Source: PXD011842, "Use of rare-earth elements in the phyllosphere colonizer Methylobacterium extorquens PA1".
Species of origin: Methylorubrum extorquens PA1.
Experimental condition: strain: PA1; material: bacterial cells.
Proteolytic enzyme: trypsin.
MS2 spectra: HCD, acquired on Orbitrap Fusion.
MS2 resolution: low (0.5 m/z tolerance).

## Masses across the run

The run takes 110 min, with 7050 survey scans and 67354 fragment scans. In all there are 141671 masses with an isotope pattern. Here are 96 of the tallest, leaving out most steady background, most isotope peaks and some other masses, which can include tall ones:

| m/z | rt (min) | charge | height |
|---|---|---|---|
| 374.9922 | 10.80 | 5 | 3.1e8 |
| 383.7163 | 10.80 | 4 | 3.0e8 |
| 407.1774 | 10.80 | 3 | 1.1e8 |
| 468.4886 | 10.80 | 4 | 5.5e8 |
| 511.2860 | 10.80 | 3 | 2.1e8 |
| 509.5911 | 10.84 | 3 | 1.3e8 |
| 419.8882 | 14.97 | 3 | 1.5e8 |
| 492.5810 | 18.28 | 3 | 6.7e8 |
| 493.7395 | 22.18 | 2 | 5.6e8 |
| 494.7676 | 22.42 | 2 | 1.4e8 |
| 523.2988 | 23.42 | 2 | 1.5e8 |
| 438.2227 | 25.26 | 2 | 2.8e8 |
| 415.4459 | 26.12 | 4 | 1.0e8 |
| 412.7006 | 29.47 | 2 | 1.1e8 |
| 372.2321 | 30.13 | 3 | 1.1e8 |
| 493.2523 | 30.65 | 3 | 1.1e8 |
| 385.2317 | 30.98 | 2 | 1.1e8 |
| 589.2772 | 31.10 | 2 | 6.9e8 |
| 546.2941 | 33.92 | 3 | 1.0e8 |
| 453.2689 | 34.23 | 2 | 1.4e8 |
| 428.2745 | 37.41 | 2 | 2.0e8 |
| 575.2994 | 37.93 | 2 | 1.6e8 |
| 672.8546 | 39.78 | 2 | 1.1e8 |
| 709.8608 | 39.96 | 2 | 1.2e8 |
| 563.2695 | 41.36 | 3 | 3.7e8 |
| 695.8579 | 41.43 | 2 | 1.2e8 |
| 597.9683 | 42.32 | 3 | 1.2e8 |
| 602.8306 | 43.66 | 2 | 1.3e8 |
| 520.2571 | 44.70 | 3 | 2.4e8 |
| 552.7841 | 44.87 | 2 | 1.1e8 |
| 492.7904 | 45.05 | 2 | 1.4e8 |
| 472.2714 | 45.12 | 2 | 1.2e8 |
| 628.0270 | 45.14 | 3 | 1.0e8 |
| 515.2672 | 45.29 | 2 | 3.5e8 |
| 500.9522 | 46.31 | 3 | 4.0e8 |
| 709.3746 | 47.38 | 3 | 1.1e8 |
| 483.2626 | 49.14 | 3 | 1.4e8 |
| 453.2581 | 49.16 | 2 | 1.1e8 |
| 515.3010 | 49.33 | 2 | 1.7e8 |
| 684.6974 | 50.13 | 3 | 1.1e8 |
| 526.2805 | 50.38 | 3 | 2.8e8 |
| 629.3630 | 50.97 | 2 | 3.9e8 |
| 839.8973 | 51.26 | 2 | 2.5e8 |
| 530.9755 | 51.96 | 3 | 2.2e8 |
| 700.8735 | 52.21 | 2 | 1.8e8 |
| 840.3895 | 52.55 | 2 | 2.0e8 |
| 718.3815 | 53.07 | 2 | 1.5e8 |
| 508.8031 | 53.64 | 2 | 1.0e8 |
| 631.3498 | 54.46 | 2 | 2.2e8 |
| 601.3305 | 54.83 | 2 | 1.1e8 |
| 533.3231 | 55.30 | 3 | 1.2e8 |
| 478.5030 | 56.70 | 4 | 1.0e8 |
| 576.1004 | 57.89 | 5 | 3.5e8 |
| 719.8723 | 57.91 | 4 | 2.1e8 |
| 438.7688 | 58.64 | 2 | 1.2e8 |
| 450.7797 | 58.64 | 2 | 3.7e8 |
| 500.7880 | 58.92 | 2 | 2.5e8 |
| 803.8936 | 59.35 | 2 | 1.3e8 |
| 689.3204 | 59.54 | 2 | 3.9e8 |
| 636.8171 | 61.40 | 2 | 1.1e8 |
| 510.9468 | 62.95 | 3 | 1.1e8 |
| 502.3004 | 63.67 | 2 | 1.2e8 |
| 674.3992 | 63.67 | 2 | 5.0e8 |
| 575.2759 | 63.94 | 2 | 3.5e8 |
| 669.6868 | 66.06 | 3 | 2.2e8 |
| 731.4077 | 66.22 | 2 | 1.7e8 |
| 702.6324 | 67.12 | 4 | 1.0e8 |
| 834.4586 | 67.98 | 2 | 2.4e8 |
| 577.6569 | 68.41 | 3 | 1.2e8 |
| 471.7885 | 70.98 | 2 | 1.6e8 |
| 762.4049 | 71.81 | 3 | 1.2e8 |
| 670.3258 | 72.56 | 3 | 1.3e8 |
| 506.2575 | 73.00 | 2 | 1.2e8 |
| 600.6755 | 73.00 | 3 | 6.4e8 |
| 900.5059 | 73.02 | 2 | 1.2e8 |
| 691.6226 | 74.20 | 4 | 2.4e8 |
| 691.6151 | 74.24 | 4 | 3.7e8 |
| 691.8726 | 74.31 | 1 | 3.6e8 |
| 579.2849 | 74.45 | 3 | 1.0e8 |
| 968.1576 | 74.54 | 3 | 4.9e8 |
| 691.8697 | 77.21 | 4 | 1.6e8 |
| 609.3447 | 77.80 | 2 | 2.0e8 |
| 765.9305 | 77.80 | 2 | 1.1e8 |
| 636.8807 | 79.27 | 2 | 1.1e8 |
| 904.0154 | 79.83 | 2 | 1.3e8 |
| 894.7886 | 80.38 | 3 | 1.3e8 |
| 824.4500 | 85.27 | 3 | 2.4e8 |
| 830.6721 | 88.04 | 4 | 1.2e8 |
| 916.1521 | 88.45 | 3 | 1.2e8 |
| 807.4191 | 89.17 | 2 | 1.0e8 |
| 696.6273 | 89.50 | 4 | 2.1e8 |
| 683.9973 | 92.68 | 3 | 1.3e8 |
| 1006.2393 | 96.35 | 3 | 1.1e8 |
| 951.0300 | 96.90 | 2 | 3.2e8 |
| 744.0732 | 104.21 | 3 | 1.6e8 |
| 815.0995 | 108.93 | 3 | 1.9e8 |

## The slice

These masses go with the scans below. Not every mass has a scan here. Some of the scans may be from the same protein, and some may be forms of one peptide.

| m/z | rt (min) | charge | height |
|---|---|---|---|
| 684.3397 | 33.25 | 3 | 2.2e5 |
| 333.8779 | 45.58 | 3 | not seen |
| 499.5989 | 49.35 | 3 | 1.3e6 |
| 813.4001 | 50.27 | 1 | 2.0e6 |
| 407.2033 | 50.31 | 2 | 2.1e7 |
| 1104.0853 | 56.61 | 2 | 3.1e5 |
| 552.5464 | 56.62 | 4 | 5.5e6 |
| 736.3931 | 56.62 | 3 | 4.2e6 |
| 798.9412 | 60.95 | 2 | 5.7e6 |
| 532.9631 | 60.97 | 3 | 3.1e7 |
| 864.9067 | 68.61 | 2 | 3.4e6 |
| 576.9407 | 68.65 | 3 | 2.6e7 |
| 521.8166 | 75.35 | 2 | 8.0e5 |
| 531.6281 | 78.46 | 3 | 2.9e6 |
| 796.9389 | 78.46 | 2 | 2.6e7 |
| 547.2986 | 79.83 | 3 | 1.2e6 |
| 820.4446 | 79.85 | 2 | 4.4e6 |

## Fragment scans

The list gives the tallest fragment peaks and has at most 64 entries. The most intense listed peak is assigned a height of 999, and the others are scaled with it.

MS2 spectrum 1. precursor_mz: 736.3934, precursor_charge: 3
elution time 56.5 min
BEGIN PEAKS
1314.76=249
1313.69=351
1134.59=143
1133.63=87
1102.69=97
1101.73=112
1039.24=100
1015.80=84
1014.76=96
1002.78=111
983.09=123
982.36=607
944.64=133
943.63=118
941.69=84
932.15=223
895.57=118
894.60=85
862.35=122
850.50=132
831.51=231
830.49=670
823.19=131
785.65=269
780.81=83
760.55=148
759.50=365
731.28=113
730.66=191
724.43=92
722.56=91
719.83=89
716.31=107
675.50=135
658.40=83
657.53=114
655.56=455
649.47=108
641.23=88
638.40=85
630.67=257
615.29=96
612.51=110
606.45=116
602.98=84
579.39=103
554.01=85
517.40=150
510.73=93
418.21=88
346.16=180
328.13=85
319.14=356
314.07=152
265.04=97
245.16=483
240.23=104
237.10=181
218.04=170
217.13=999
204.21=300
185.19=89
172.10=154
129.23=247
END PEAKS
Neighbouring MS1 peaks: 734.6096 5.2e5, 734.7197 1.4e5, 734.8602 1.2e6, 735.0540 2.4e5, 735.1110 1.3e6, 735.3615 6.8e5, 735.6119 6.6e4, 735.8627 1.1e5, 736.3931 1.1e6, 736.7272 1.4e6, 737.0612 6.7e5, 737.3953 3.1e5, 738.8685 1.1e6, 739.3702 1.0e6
Fragment ions: 204.21 y2 +GK | 319.14 y3 +D | 418.21 y4 +V | 517.40 y5 +V | 759.50 y7 +EI | 830.49 y8 +A | 943.63 y9 +I | 1101.73 y11 +SA | 1313.69 y13 +PD | 657.53 y13(2+) | 785.65 y15(2+) +KK | 982.36 y18(2+) +TYE | 245.16 b2 +ML | 346.16 b3 +T | 638.40 b5 +YE | 894.60 b7 +KK | 554.01 b9(2+) +PD | 895.57 b16(2+) | 630.67 b17(3+) +V | 1002.78 b18(2+) +D | 328.13 b3-H2O | 217.13 a2 | 730.66 precursor-H2O(3+) | 760.55 y7 isotope | 831.51 y8 isotope | 1102.69 y11 isotope | 1314.76 y13 isotope
Call: MLTYEKKPDSAIAEIVVDGK
Assignment confidence: 99%
Protein: STAS/SEC14 domain-containing protein (BK022_08725, A0A1S1P1V3, Methylorubrum extorquens)

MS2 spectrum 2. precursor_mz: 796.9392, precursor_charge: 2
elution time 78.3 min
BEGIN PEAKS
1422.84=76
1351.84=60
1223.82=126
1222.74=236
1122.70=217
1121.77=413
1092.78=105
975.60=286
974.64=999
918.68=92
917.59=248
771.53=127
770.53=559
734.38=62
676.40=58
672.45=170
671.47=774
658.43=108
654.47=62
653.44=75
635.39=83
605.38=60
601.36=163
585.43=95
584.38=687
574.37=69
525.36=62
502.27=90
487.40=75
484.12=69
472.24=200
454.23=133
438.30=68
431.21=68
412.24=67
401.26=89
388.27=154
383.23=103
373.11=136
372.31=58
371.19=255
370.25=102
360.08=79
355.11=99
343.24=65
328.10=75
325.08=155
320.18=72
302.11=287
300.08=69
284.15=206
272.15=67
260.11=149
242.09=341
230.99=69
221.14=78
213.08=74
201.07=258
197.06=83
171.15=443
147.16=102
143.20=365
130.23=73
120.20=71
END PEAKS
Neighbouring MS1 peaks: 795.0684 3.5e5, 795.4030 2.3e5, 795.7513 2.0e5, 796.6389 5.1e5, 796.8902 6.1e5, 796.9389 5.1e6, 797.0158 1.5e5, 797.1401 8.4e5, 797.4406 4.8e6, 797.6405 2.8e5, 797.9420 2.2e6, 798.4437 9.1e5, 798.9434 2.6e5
Fragment ions: 147.16 y1 +K | 260.11 y2 +I | 388.27 y3 +Q | 487.40 y4 +V | 584.38 y5 +P | 671.47 y6 +S | 770.53 y7 +V | 917.59 y8 +F | 974.64 y9 +G | 1121.77 y10 +F | 1222.74 y11 +T | 1351.84 y12 +E | 1422.84 y13 +A | 171.15 b2 +AV | 242.09 b3 +A | 371.19 b4 +E | 472.24 b5 +T | 676.40 b7 +FG | 130.23 y1-NH3 | 370.25 y3-H2O | 653.44 y6-H2O | 454.23 b5-H2O | 601.36 b6-H2O | 658.43 b7-H2O | 143.20 a2 | 343.24 a4 | 120.20 immonium F | 372.31 b4 isotope | 585.43 y5 isotope | 672.45 y6 isotope | 771.53 y7 isotope | 918.68 y8 isotope | 975.60 y9 isotope | 1122.70 y10 isotope | 1223.82 y11 isotope
Call: AVAETFGFVSPVQIK
Assignment confidence: 99%
Protein: STAS/SEC14 domain-containing protein (BK022_08725, A0A1S1P1V3, Methylorubrum extorquens)

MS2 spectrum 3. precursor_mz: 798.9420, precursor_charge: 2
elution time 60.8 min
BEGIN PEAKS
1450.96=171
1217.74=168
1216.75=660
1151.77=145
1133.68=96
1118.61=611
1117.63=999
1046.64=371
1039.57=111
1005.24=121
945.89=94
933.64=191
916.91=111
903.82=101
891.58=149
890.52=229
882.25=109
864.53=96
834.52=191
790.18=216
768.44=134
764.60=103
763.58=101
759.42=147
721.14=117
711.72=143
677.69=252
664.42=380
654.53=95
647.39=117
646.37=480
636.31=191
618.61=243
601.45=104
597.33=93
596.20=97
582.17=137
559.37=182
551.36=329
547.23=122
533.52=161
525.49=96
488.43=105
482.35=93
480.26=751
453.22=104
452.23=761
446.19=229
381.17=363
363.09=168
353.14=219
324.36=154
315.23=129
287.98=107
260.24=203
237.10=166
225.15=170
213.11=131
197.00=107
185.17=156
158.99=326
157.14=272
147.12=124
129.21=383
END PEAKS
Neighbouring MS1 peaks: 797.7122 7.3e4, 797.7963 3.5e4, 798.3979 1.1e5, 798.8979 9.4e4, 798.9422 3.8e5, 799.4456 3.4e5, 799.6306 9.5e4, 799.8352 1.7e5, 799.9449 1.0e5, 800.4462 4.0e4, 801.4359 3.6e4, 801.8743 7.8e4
Fragment ions: 147.12 y1 +K | 260.24 y2 +L | 446.19 y3 +W | 547.23 y4 +T | 834.52 y7 +TDA | 933.64 y8 +V | 1046.64 y9 +L | 1117.63 y10 +A | 559.37 y10(2+) | 1216.75 y11 +V | 677.69 y12(2+) +H | 721.14 y13(2+) +S | 157.14 b2 +GV | 381.17 b4 +SH | 480.26 b5 +V | 551.36 b6 +A | 664.42 b7 +L | 763.58 b8 +V | 864.53 b9 +T | 1151.77 b12 +DAT | 1450.96 b14 +WL | 601.45 y5-NH3 | 646.37 b7-H2O | 1133.68 b12-H2O | 129.21 a2 | 353.14 a4 | 452.23 a5 | 790.18 precursor-H2O(2+) | 158.99 immonium W | 647.39 b7-H2O isotope | 1118.61 y10 isotope | 1217.74 y11 isotope
Call: GVSHVALVTDATWLK
Assignment confidence: 99%
Protein: STAS/SEC14 domain-containing protein (BK022_08725, A0A1S1P1V3, Methylorubrum extorquens)

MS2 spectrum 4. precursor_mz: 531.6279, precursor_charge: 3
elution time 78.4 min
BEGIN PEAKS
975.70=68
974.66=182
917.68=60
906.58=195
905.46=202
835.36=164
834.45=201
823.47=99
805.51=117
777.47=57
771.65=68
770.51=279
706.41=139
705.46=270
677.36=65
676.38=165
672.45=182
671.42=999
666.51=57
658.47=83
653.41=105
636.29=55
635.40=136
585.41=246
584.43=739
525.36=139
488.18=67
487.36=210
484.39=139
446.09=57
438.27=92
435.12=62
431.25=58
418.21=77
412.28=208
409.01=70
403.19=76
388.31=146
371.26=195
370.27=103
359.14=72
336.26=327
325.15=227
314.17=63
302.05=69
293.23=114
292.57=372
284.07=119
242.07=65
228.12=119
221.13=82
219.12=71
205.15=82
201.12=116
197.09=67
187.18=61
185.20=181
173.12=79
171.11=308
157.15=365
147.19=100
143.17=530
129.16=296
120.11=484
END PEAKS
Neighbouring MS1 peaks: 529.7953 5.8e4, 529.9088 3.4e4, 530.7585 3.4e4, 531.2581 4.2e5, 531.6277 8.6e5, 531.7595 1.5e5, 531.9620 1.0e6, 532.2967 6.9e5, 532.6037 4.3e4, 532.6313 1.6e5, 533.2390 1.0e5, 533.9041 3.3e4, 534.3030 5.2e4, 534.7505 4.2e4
The same neutral mass as scan 2, at another charge and at about the same time. The peaks in common include scan 2's y1, y3, y4, y5, y6, y7, y8 and y9.
Fragment ions: 147.19 y1 +K | 388.31 y3 +QI | 487.36 y4 +V | 584.43 y5 +P | 671.42 y6 +S | 336.26 y6(2+) | 770.51 y7 +V | 917.68 y8 +F | 974.66 y9 +G | 171.11 b2 +AV | 242.07 b3 +A | 371.26 b4 +E | 823.47 b8 | 412.28 b8(2+) | 129.16 y1-H2O | 370.27 y3-H2O | 653.41 y6-H2O | 143.17 a2 | 676.38 b7 or y12(2+) | 120.11 immonium F | 488.18 y4 isotope | 585.41 y5 isotope | 672.45 y6 isotope | 771.65 y7 isotope | 975.70 y9 isotope
Call: AVAETFGFVSPVQIK
Assignment confidence: 99%
Protein: STAS/SEC14 domain-containing protein (BK022_08725, A0A1S1P1V3, Methylorubrum extorquens)

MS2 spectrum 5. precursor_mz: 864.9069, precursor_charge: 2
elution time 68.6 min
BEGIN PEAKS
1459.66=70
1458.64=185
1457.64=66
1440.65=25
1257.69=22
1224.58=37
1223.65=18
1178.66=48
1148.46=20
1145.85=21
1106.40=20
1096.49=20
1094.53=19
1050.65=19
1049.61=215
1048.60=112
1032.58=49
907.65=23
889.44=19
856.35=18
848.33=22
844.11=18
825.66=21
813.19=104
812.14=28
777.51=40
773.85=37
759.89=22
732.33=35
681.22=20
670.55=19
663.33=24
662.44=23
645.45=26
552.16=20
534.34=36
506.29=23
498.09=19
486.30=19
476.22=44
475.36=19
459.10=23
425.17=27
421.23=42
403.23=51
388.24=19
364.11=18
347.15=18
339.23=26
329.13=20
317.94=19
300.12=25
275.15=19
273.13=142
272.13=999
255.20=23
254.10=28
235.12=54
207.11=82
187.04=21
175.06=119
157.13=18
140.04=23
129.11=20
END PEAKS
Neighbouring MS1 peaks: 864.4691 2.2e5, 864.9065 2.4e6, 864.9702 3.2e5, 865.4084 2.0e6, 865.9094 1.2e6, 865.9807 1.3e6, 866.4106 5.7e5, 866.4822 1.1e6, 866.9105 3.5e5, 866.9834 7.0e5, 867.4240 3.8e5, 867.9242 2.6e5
Fragment ions: 175.06 y1 +R | 272.13 y2 +P | 662.44 y5 +FKD | 476.22 y8(2+) +AAF | 1048.60 y9 +P | 235.12 b2 +SF | 364.11 b3 +E | 421.23 b4 +G | 681.22 b6 +ME | 1457.64 b13 | 157.13 y1-H2O | 254.10 y2-H2O | 645.45 y5-NH3 | 403.23 b4-H2O | 534.34 b5-H2O | 663.33 b6-H2O | 1049.61 b10-H2O | 1440.65 b13-NH3 | 207.11 a2 | 1050.65 b10-H2O isotope
Call: SFEGMEPAAFFKDPR
Assignment confidence: 99%
Protein: STAS/SEC14 domain-containing protein (BK022_08725, A0A1S1P1V3, Methylorubrum extorquens)

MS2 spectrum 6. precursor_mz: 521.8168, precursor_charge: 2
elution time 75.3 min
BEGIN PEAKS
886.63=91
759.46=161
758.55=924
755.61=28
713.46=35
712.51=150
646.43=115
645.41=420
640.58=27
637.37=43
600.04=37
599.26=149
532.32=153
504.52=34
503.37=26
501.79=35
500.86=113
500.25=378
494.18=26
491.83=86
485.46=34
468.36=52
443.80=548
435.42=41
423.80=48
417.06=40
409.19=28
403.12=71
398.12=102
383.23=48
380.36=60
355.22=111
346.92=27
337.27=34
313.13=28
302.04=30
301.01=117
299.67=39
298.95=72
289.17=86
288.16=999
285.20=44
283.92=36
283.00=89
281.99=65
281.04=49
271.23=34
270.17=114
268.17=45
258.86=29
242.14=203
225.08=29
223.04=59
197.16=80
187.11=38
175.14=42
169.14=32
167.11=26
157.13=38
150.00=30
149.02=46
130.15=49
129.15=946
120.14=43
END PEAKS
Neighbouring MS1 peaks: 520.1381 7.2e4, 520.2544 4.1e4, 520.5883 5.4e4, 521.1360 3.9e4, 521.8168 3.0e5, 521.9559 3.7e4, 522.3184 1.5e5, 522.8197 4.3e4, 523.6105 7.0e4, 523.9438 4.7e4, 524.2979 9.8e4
Fragment ions: 175.14 y1 +R | 288.16 y2 +I | 403.12 y3 +D | 532.32 y4 +E | 645.41 y5 +L | 758.55 y6 +L | 886.63 y7 +K | 443.80 y7(2+) | 285.20 b2 +(+43.01)-IK | 398.12 b3 +L | 640.58 b5 +LE | 755.61 b6 +D | 270.17 y2-H2O | 268.17 b2-NH3 | 380.36 b3-H2O | 129.15 a1 | 646.43 y5 isotope | 759.46 y6 isotope
Call: (+43.01)-IKLLEDIR
Assignment confidence: 85%
Protein: STAS/SEC14 domain-containing protein (BK022_08725, A0A1S1P1V3, Methylorubrum extorquens)

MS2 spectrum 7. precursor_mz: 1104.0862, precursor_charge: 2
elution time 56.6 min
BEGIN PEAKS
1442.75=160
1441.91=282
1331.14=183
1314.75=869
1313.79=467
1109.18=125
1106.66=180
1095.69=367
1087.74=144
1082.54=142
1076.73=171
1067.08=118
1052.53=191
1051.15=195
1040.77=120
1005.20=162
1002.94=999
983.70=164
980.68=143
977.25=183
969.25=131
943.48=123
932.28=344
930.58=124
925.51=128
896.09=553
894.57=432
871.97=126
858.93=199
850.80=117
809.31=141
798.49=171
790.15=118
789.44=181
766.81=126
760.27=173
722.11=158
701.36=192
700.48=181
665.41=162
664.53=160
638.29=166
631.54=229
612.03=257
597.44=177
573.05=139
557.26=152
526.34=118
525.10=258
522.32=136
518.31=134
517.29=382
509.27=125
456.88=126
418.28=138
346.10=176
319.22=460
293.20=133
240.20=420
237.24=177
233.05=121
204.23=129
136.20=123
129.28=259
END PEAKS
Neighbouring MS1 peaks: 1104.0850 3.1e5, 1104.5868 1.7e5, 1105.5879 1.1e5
Same neutral mass as scan 1, in a different charge state and at about the same time. The peaks in common include that scan's b7, b18(2+), y2, y3, y4, y5, y9 and y13.
Fragment ions: 204.23 y2 +GK | 319.22 y3 +D | 418.28 y4 +V | 517.29 y5 +V | 943.48 y9 | 1313.79 y13 | 1441.91 y14 +K | 509.27 b4 | 638.29 b5 +E | 894.57 b7 +KK | 1106.66 b9 +PD | 597.44 b10(2+) +S | 789.44 b14(2+) | 1002.94 b18(2+) | 129.28 y1-H2O | 136.20 immonium Y | 518.31 y5 isotope | 1442.75 y14 isotope
Call: MLTYEKKPDSAIAEIVVDGK
Assignment confidence: 98%
Protein: STAS/SEC14 domain-containing protein (BK022_08725, A0A1S1P1V3, Methylorubrum extorquens)

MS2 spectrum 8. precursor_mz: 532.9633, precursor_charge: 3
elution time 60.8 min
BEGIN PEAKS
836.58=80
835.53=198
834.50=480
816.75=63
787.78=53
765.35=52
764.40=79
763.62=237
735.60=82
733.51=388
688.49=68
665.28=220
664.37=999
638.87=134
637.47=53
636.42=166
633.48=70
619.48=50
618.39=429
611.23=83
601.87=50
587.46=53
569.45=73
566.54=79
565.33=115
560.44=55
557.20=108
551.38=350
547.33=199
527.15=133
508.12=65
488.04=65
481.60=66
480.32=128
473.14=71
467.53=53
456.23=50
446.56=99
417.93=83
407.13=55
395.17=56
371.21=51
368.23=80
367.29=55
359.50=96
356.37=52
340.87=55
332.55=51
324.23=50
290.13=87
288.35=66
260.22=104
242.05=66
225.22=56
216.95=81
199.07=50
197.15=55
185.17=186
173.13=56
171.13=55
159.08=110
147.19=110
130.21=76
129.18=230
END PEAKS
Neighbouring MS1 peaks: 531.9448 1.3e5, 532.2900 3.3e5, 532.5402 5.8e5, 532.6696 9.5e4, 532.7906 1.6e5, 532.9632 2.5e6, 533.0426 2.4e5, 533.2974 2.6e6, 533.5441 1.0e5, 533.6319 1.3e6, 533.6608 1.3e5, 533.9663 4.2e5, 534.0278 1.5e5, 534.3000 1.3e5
Same neutral mass as scan 3, at another charge and at about the same time. Recurring here: that scan's b5, b6, b7, b8, y1, y2, y4 and y7.
Fragment ions: 147.19 y1 +K | 260.22 y2 +L | 547.33 y4 +TW | 618.39 y5 +A | 733.51 y6 +D | 367.29 y6(2+) | 834.50 y7 +T | 417.93 y7(2+) | 467.53 y8(2+) +V | 480.32 b5 | 551.38 b6 +A | 664.37 b7 +L | 763.62 b8 +V | 129.18 a2 or y1-H2O | 527.15 precursor-H2O(3+) | 159.08 immonium W | 619.48 y5 isotope | 665.28 b7 isotope | 835.53 y7 isotope
Call: GVSHVALVTDATWLK
Assignment confidence: 99%
Protein: STAS/SEC14 domain-containing protein (BK022_08725, A0A1S1P1V3, Methylorubrum extorquens)

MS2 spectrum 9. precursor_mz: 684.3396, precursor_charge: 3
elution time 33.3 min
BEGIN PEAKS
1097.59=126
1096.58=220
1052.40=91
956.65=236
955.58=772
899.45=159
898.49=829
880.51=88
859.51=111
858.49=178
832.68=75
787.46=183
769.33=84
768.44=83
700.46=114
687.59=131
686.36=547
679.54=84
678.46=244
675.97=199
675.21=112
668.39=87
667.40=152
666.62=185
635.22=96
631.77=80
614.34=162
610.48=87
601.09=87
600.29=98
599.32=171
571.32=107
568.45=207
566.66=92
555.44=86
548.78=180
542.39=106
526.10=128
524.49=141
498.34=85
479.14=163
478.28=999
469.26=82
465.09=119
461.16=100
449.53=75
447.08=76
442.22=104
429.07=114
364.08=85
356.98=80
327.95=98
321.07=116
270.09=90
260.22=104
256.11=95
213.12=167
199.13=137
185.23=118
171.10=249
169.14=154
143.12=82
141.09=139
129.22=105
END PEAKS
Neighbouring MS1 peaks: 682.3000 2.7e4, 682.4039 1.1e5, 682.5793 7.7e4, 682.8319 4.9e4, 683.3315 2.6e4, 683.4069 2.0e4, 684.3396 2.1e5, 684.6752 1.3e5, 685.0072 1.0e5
Fragment ions: 260.22 y2 +IK | 542.39 y5 +PGQ | 599.32 y6 +G | 700.46 y7 +T | 787.46 y8 +S | 858.49 y9 +A | 955.58 y10 +P | 478.28 y10(2+) | 635.22 y13(2+) +DPT | 442.22 b4 | 571.32 b5 +E | 686.36 b6 +D | 898.49 b8 +PD | 449.53 b8(2+) | 498.34 b9(2+) +P | 1096.58 b10 +T | 548.78 b10(2+) | 832.68 b17(2+) | 129.22 a1 or y1-H2O | 678.46 precursor-H2O(3+) | 859.51 y9 isotope | 899.45 b8 isotope | 956.65 y10 isotope | 1097.59 b10 isotope
Call: RGEVEDPDPTPASTGPGQIK
Assignment confidence: 99%
Protein: Phosphatase PAP2 family protein (KEC54_17920, A0AAX3WAB4, Methylorubrum extorquens)

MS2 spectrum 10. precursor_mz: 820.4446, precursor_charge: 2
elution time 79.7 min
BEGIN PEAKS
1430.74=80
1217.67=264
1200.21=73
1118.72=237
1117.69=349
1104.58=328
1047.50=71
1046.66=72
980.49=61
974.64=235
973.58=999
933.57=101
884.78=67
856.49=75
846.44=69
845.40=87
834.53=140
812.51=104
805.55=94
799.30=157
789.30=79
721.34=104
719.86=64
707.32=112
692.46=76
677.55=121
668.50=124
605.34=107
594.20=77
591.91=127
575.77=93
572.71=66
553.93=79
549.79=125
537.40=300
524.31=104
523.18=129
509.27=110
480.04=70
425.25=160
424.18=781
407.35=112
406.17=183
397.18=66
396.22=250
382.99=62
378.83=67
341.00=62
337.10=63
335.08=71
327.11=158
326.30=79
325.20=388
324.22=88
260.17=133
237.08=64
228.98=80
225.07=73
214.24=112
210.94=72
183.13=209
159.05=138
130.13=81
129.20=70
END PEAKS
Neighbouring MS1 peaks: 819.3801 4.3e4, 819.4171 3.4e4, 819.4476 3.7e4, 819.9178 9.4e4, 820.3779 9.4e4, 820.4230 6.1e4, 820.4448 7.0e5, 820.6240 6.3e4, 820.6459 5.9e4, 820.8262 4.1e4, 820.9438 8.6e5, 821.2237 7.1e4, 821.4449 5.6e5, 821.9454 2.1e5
Compared with scan 3, the neutral mass is about 43.01 Da heavier. Recurring here: scan 3's y2, y7, y8, y9, y10, y12(2+) and y13(2+). Moved by the same mass: that scan's b4 to 424.18, b5 to 523.18, b6 to 594.20, b7 to 707.32.
Fragment ions: 260.17 y2 +LK | 834.53 y7 | 933.57 y8 +V | 1046.66 y9 +L | 1117.69 y10 +A | 677.55 y12(2+) +HV | 721.34 y13(2+) +S | 424.18 b4 | 523.18 b5 +V | 594.20 b6 +A | 707.32 b7 +L | 129.20 y1-H2O | 130.13 y1-NH3 | 668.50 y12-H2O(2+) | 406.17 b4-H2O | 396.22 a4 | 159.05 immonium W | 425.25 b4 isotope | 1118.72 y10 isotope
Call: (+43.01)-GVSHVALVTDATWLK
Assignment confidence: 85%
Protein: STAS/SEC14 domain-containing protein (BK022_08725, A0A1S1P1V3, Methylorubrum extorquens)

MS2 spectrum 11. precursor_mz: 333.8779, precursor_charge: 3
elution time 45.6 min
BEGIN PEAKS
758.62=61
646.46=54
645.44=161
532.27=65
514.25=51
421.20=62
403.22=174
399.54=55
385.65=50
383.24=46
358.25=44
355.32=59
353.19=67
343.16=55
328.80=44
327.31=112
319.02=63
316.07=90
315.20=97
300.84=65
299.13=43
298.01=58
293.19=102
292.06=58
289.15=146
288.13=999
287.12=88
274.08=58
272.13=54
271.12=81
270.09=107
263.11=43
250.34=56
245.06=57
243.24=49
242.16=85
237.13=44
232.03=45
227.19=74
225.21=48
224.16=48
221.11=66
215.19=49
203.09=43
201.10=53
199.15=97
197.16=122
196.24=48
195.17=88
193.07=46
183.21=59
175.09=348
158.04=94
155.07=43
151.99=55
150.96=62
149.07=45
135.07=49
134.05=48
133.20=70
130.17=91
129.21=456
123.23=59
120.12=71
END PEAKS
Against scan 6, this peptide measures about 43.01 Da lighter. The peaks in common include that scan's y1, y2, y3, y4 and y5. Moved by the same mass: that scan's b2 to 242.16, b3 to 355.32.
Fragment ions: 175.09 y1 +R | 288.13 y2 +I | 403.22 y3 +D | 532.27 y4 +E | 645.44 y5 +L | 242.16 b2 +IK | 355.32 b3 +L | 158.04 y1-NH3 | 270.09 y2-H2O | 224.16 b2-H2O | 327.31 a3 | 646.46 y5 isotope
Call: IKLLEDIR
Assignment confidence: 99%
Protein: STAS/SEC14 domain-containing protein (BK022_08725, A0A1S1P1V3, Methylorubrum extorquens)

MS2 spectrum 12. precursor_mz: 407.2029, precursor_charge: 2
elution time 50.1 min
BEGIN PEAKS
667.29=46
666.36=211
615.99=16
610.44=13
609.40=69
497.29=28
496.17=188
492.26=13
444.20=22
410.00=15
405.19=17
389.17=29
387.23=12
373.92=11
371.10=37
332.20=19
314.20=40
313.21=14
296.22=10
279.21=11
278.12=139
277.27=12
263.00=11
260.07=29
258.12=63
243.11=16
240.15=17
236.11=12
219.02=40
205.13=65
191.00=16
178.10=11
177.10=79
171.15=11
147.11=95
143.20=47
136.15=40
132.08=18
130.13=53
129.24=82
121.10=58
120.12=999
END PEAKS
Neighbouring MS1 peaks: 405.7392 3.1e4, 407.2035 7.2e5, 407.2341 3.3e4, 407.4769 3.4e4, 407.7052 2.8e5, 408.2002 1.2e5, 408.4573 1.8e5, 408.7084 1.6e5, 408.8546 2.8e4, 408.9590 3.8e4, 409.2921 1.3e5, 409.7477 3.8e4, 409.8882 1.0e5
Fragment ions: 147.11 y1 +K | 278.12 y2 +M | 496.17 y4 +SM | 609.40 y5 +I | 666.36 y6 +G | 205.13 b2 +FG | 667.29 b6 | 129.24 y1-H2O | 260.07 y2-H2O | 177.10 a2 | 497.29 y4 isotope | 610.44 y5 isotope
Call: FGISMMK
Assignment confidence: 99%
Protein: STAS/SEC14 domain-containing protein (BK022_08725, A0A1S1P1V3, Methylorubrum extorquens)

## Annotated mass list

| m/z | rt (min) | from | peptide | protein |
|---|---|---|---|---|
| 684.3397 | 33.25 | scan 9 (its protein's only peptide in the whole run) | RGEVEDPDPTPASTGPGQIK | Phosphatase PAP2 family protein (A0AAX3WAB4) (rests on one peptide) |
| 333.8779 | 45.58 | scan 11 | IKLLEDIR | STAS/SEC14 domain-containing protein (A0A1S1P1V3) |
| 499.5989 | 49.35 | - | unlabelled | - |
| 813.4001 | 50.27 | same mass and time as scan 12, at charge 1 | FGISMMK | STAS/SEC14 domain-containing protein (A0A1S1P1V3) |
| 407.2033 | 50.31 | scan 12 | FGISMMK | STAS/SEC14 domain-containing protein (A0A1S1P1V3) |
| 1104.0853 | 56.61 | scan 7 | MLTYEKKPDSAIAEIVVDGK | STAS/SEC14 domain-containing protein (A0A1S1P1V3) |
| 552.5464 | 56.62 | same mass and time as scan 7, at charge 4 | MLTYEKKPDSAIAEIVVDGK | STAS/SEC14 domain-containing protein (A0A1S1P1V3) |
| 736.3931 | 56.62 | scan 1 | MLTYEKKPDSAIAEIVVDGK | STAS/SEC14 domain-containing protein (A0A1S1P1V3) |
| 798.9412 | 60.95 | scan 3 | GVSHVALVTDATWLK | STAS/SEC14 domain-containing protein (A0A1S1P1V3) |
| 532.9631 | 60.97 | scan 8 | GVSHVALVTDATWLK | STAS/SEC14 domain-containing protein (A0A1S1P1V3) |
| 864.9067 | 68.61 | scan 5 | SFEGMEPAAFFKDPR | STAS/SEC14 domain-containing protein (A0A1S1P1V3) |
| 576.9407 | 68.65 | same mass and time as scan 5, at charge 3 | SFEGMEPAAFFKDPR | STAS/SEC14 domain-containing protein (A0A1S1P1V3) |
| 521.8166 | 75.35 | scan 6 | (+43.01)-IKLLEDIR | STAS/SEC14 domain-containing protein (A0A1S1P1V3) |
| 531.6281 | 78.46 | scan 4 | AVAETFGFVSPVQIK | STAS/SEC14 domain-containing protein (A0A1S1P1V3) |
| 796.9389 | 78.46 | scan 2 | AVAETFGFVSPVQIK | STAS/SEC14 domain-containing protein (A0A1S1P1V3) |
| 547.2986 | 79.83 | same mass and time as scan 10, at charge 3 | (+43.01)-GVSHVALVTDATWLK | STAS/SEC14 domain-containing protein (A0A1S1P1V3) |
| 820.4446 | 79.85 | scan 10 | (+43.01)-GVSHVALVTDATWLK | STAS/SEC14 domain-containing protein (A0A1S1P1V3) |

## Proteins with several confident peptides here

- Scans 1, 2, 3, 4, 5, 6, 7, 8, 10, 11 and 12: 6 peptides of STAS/SEC14 domain-containing protein (BK022_08725, A0A1S1P1V3, Methylorubrum extorquens). These scans cover residues 1-20 and 43-102 of its 120 residues.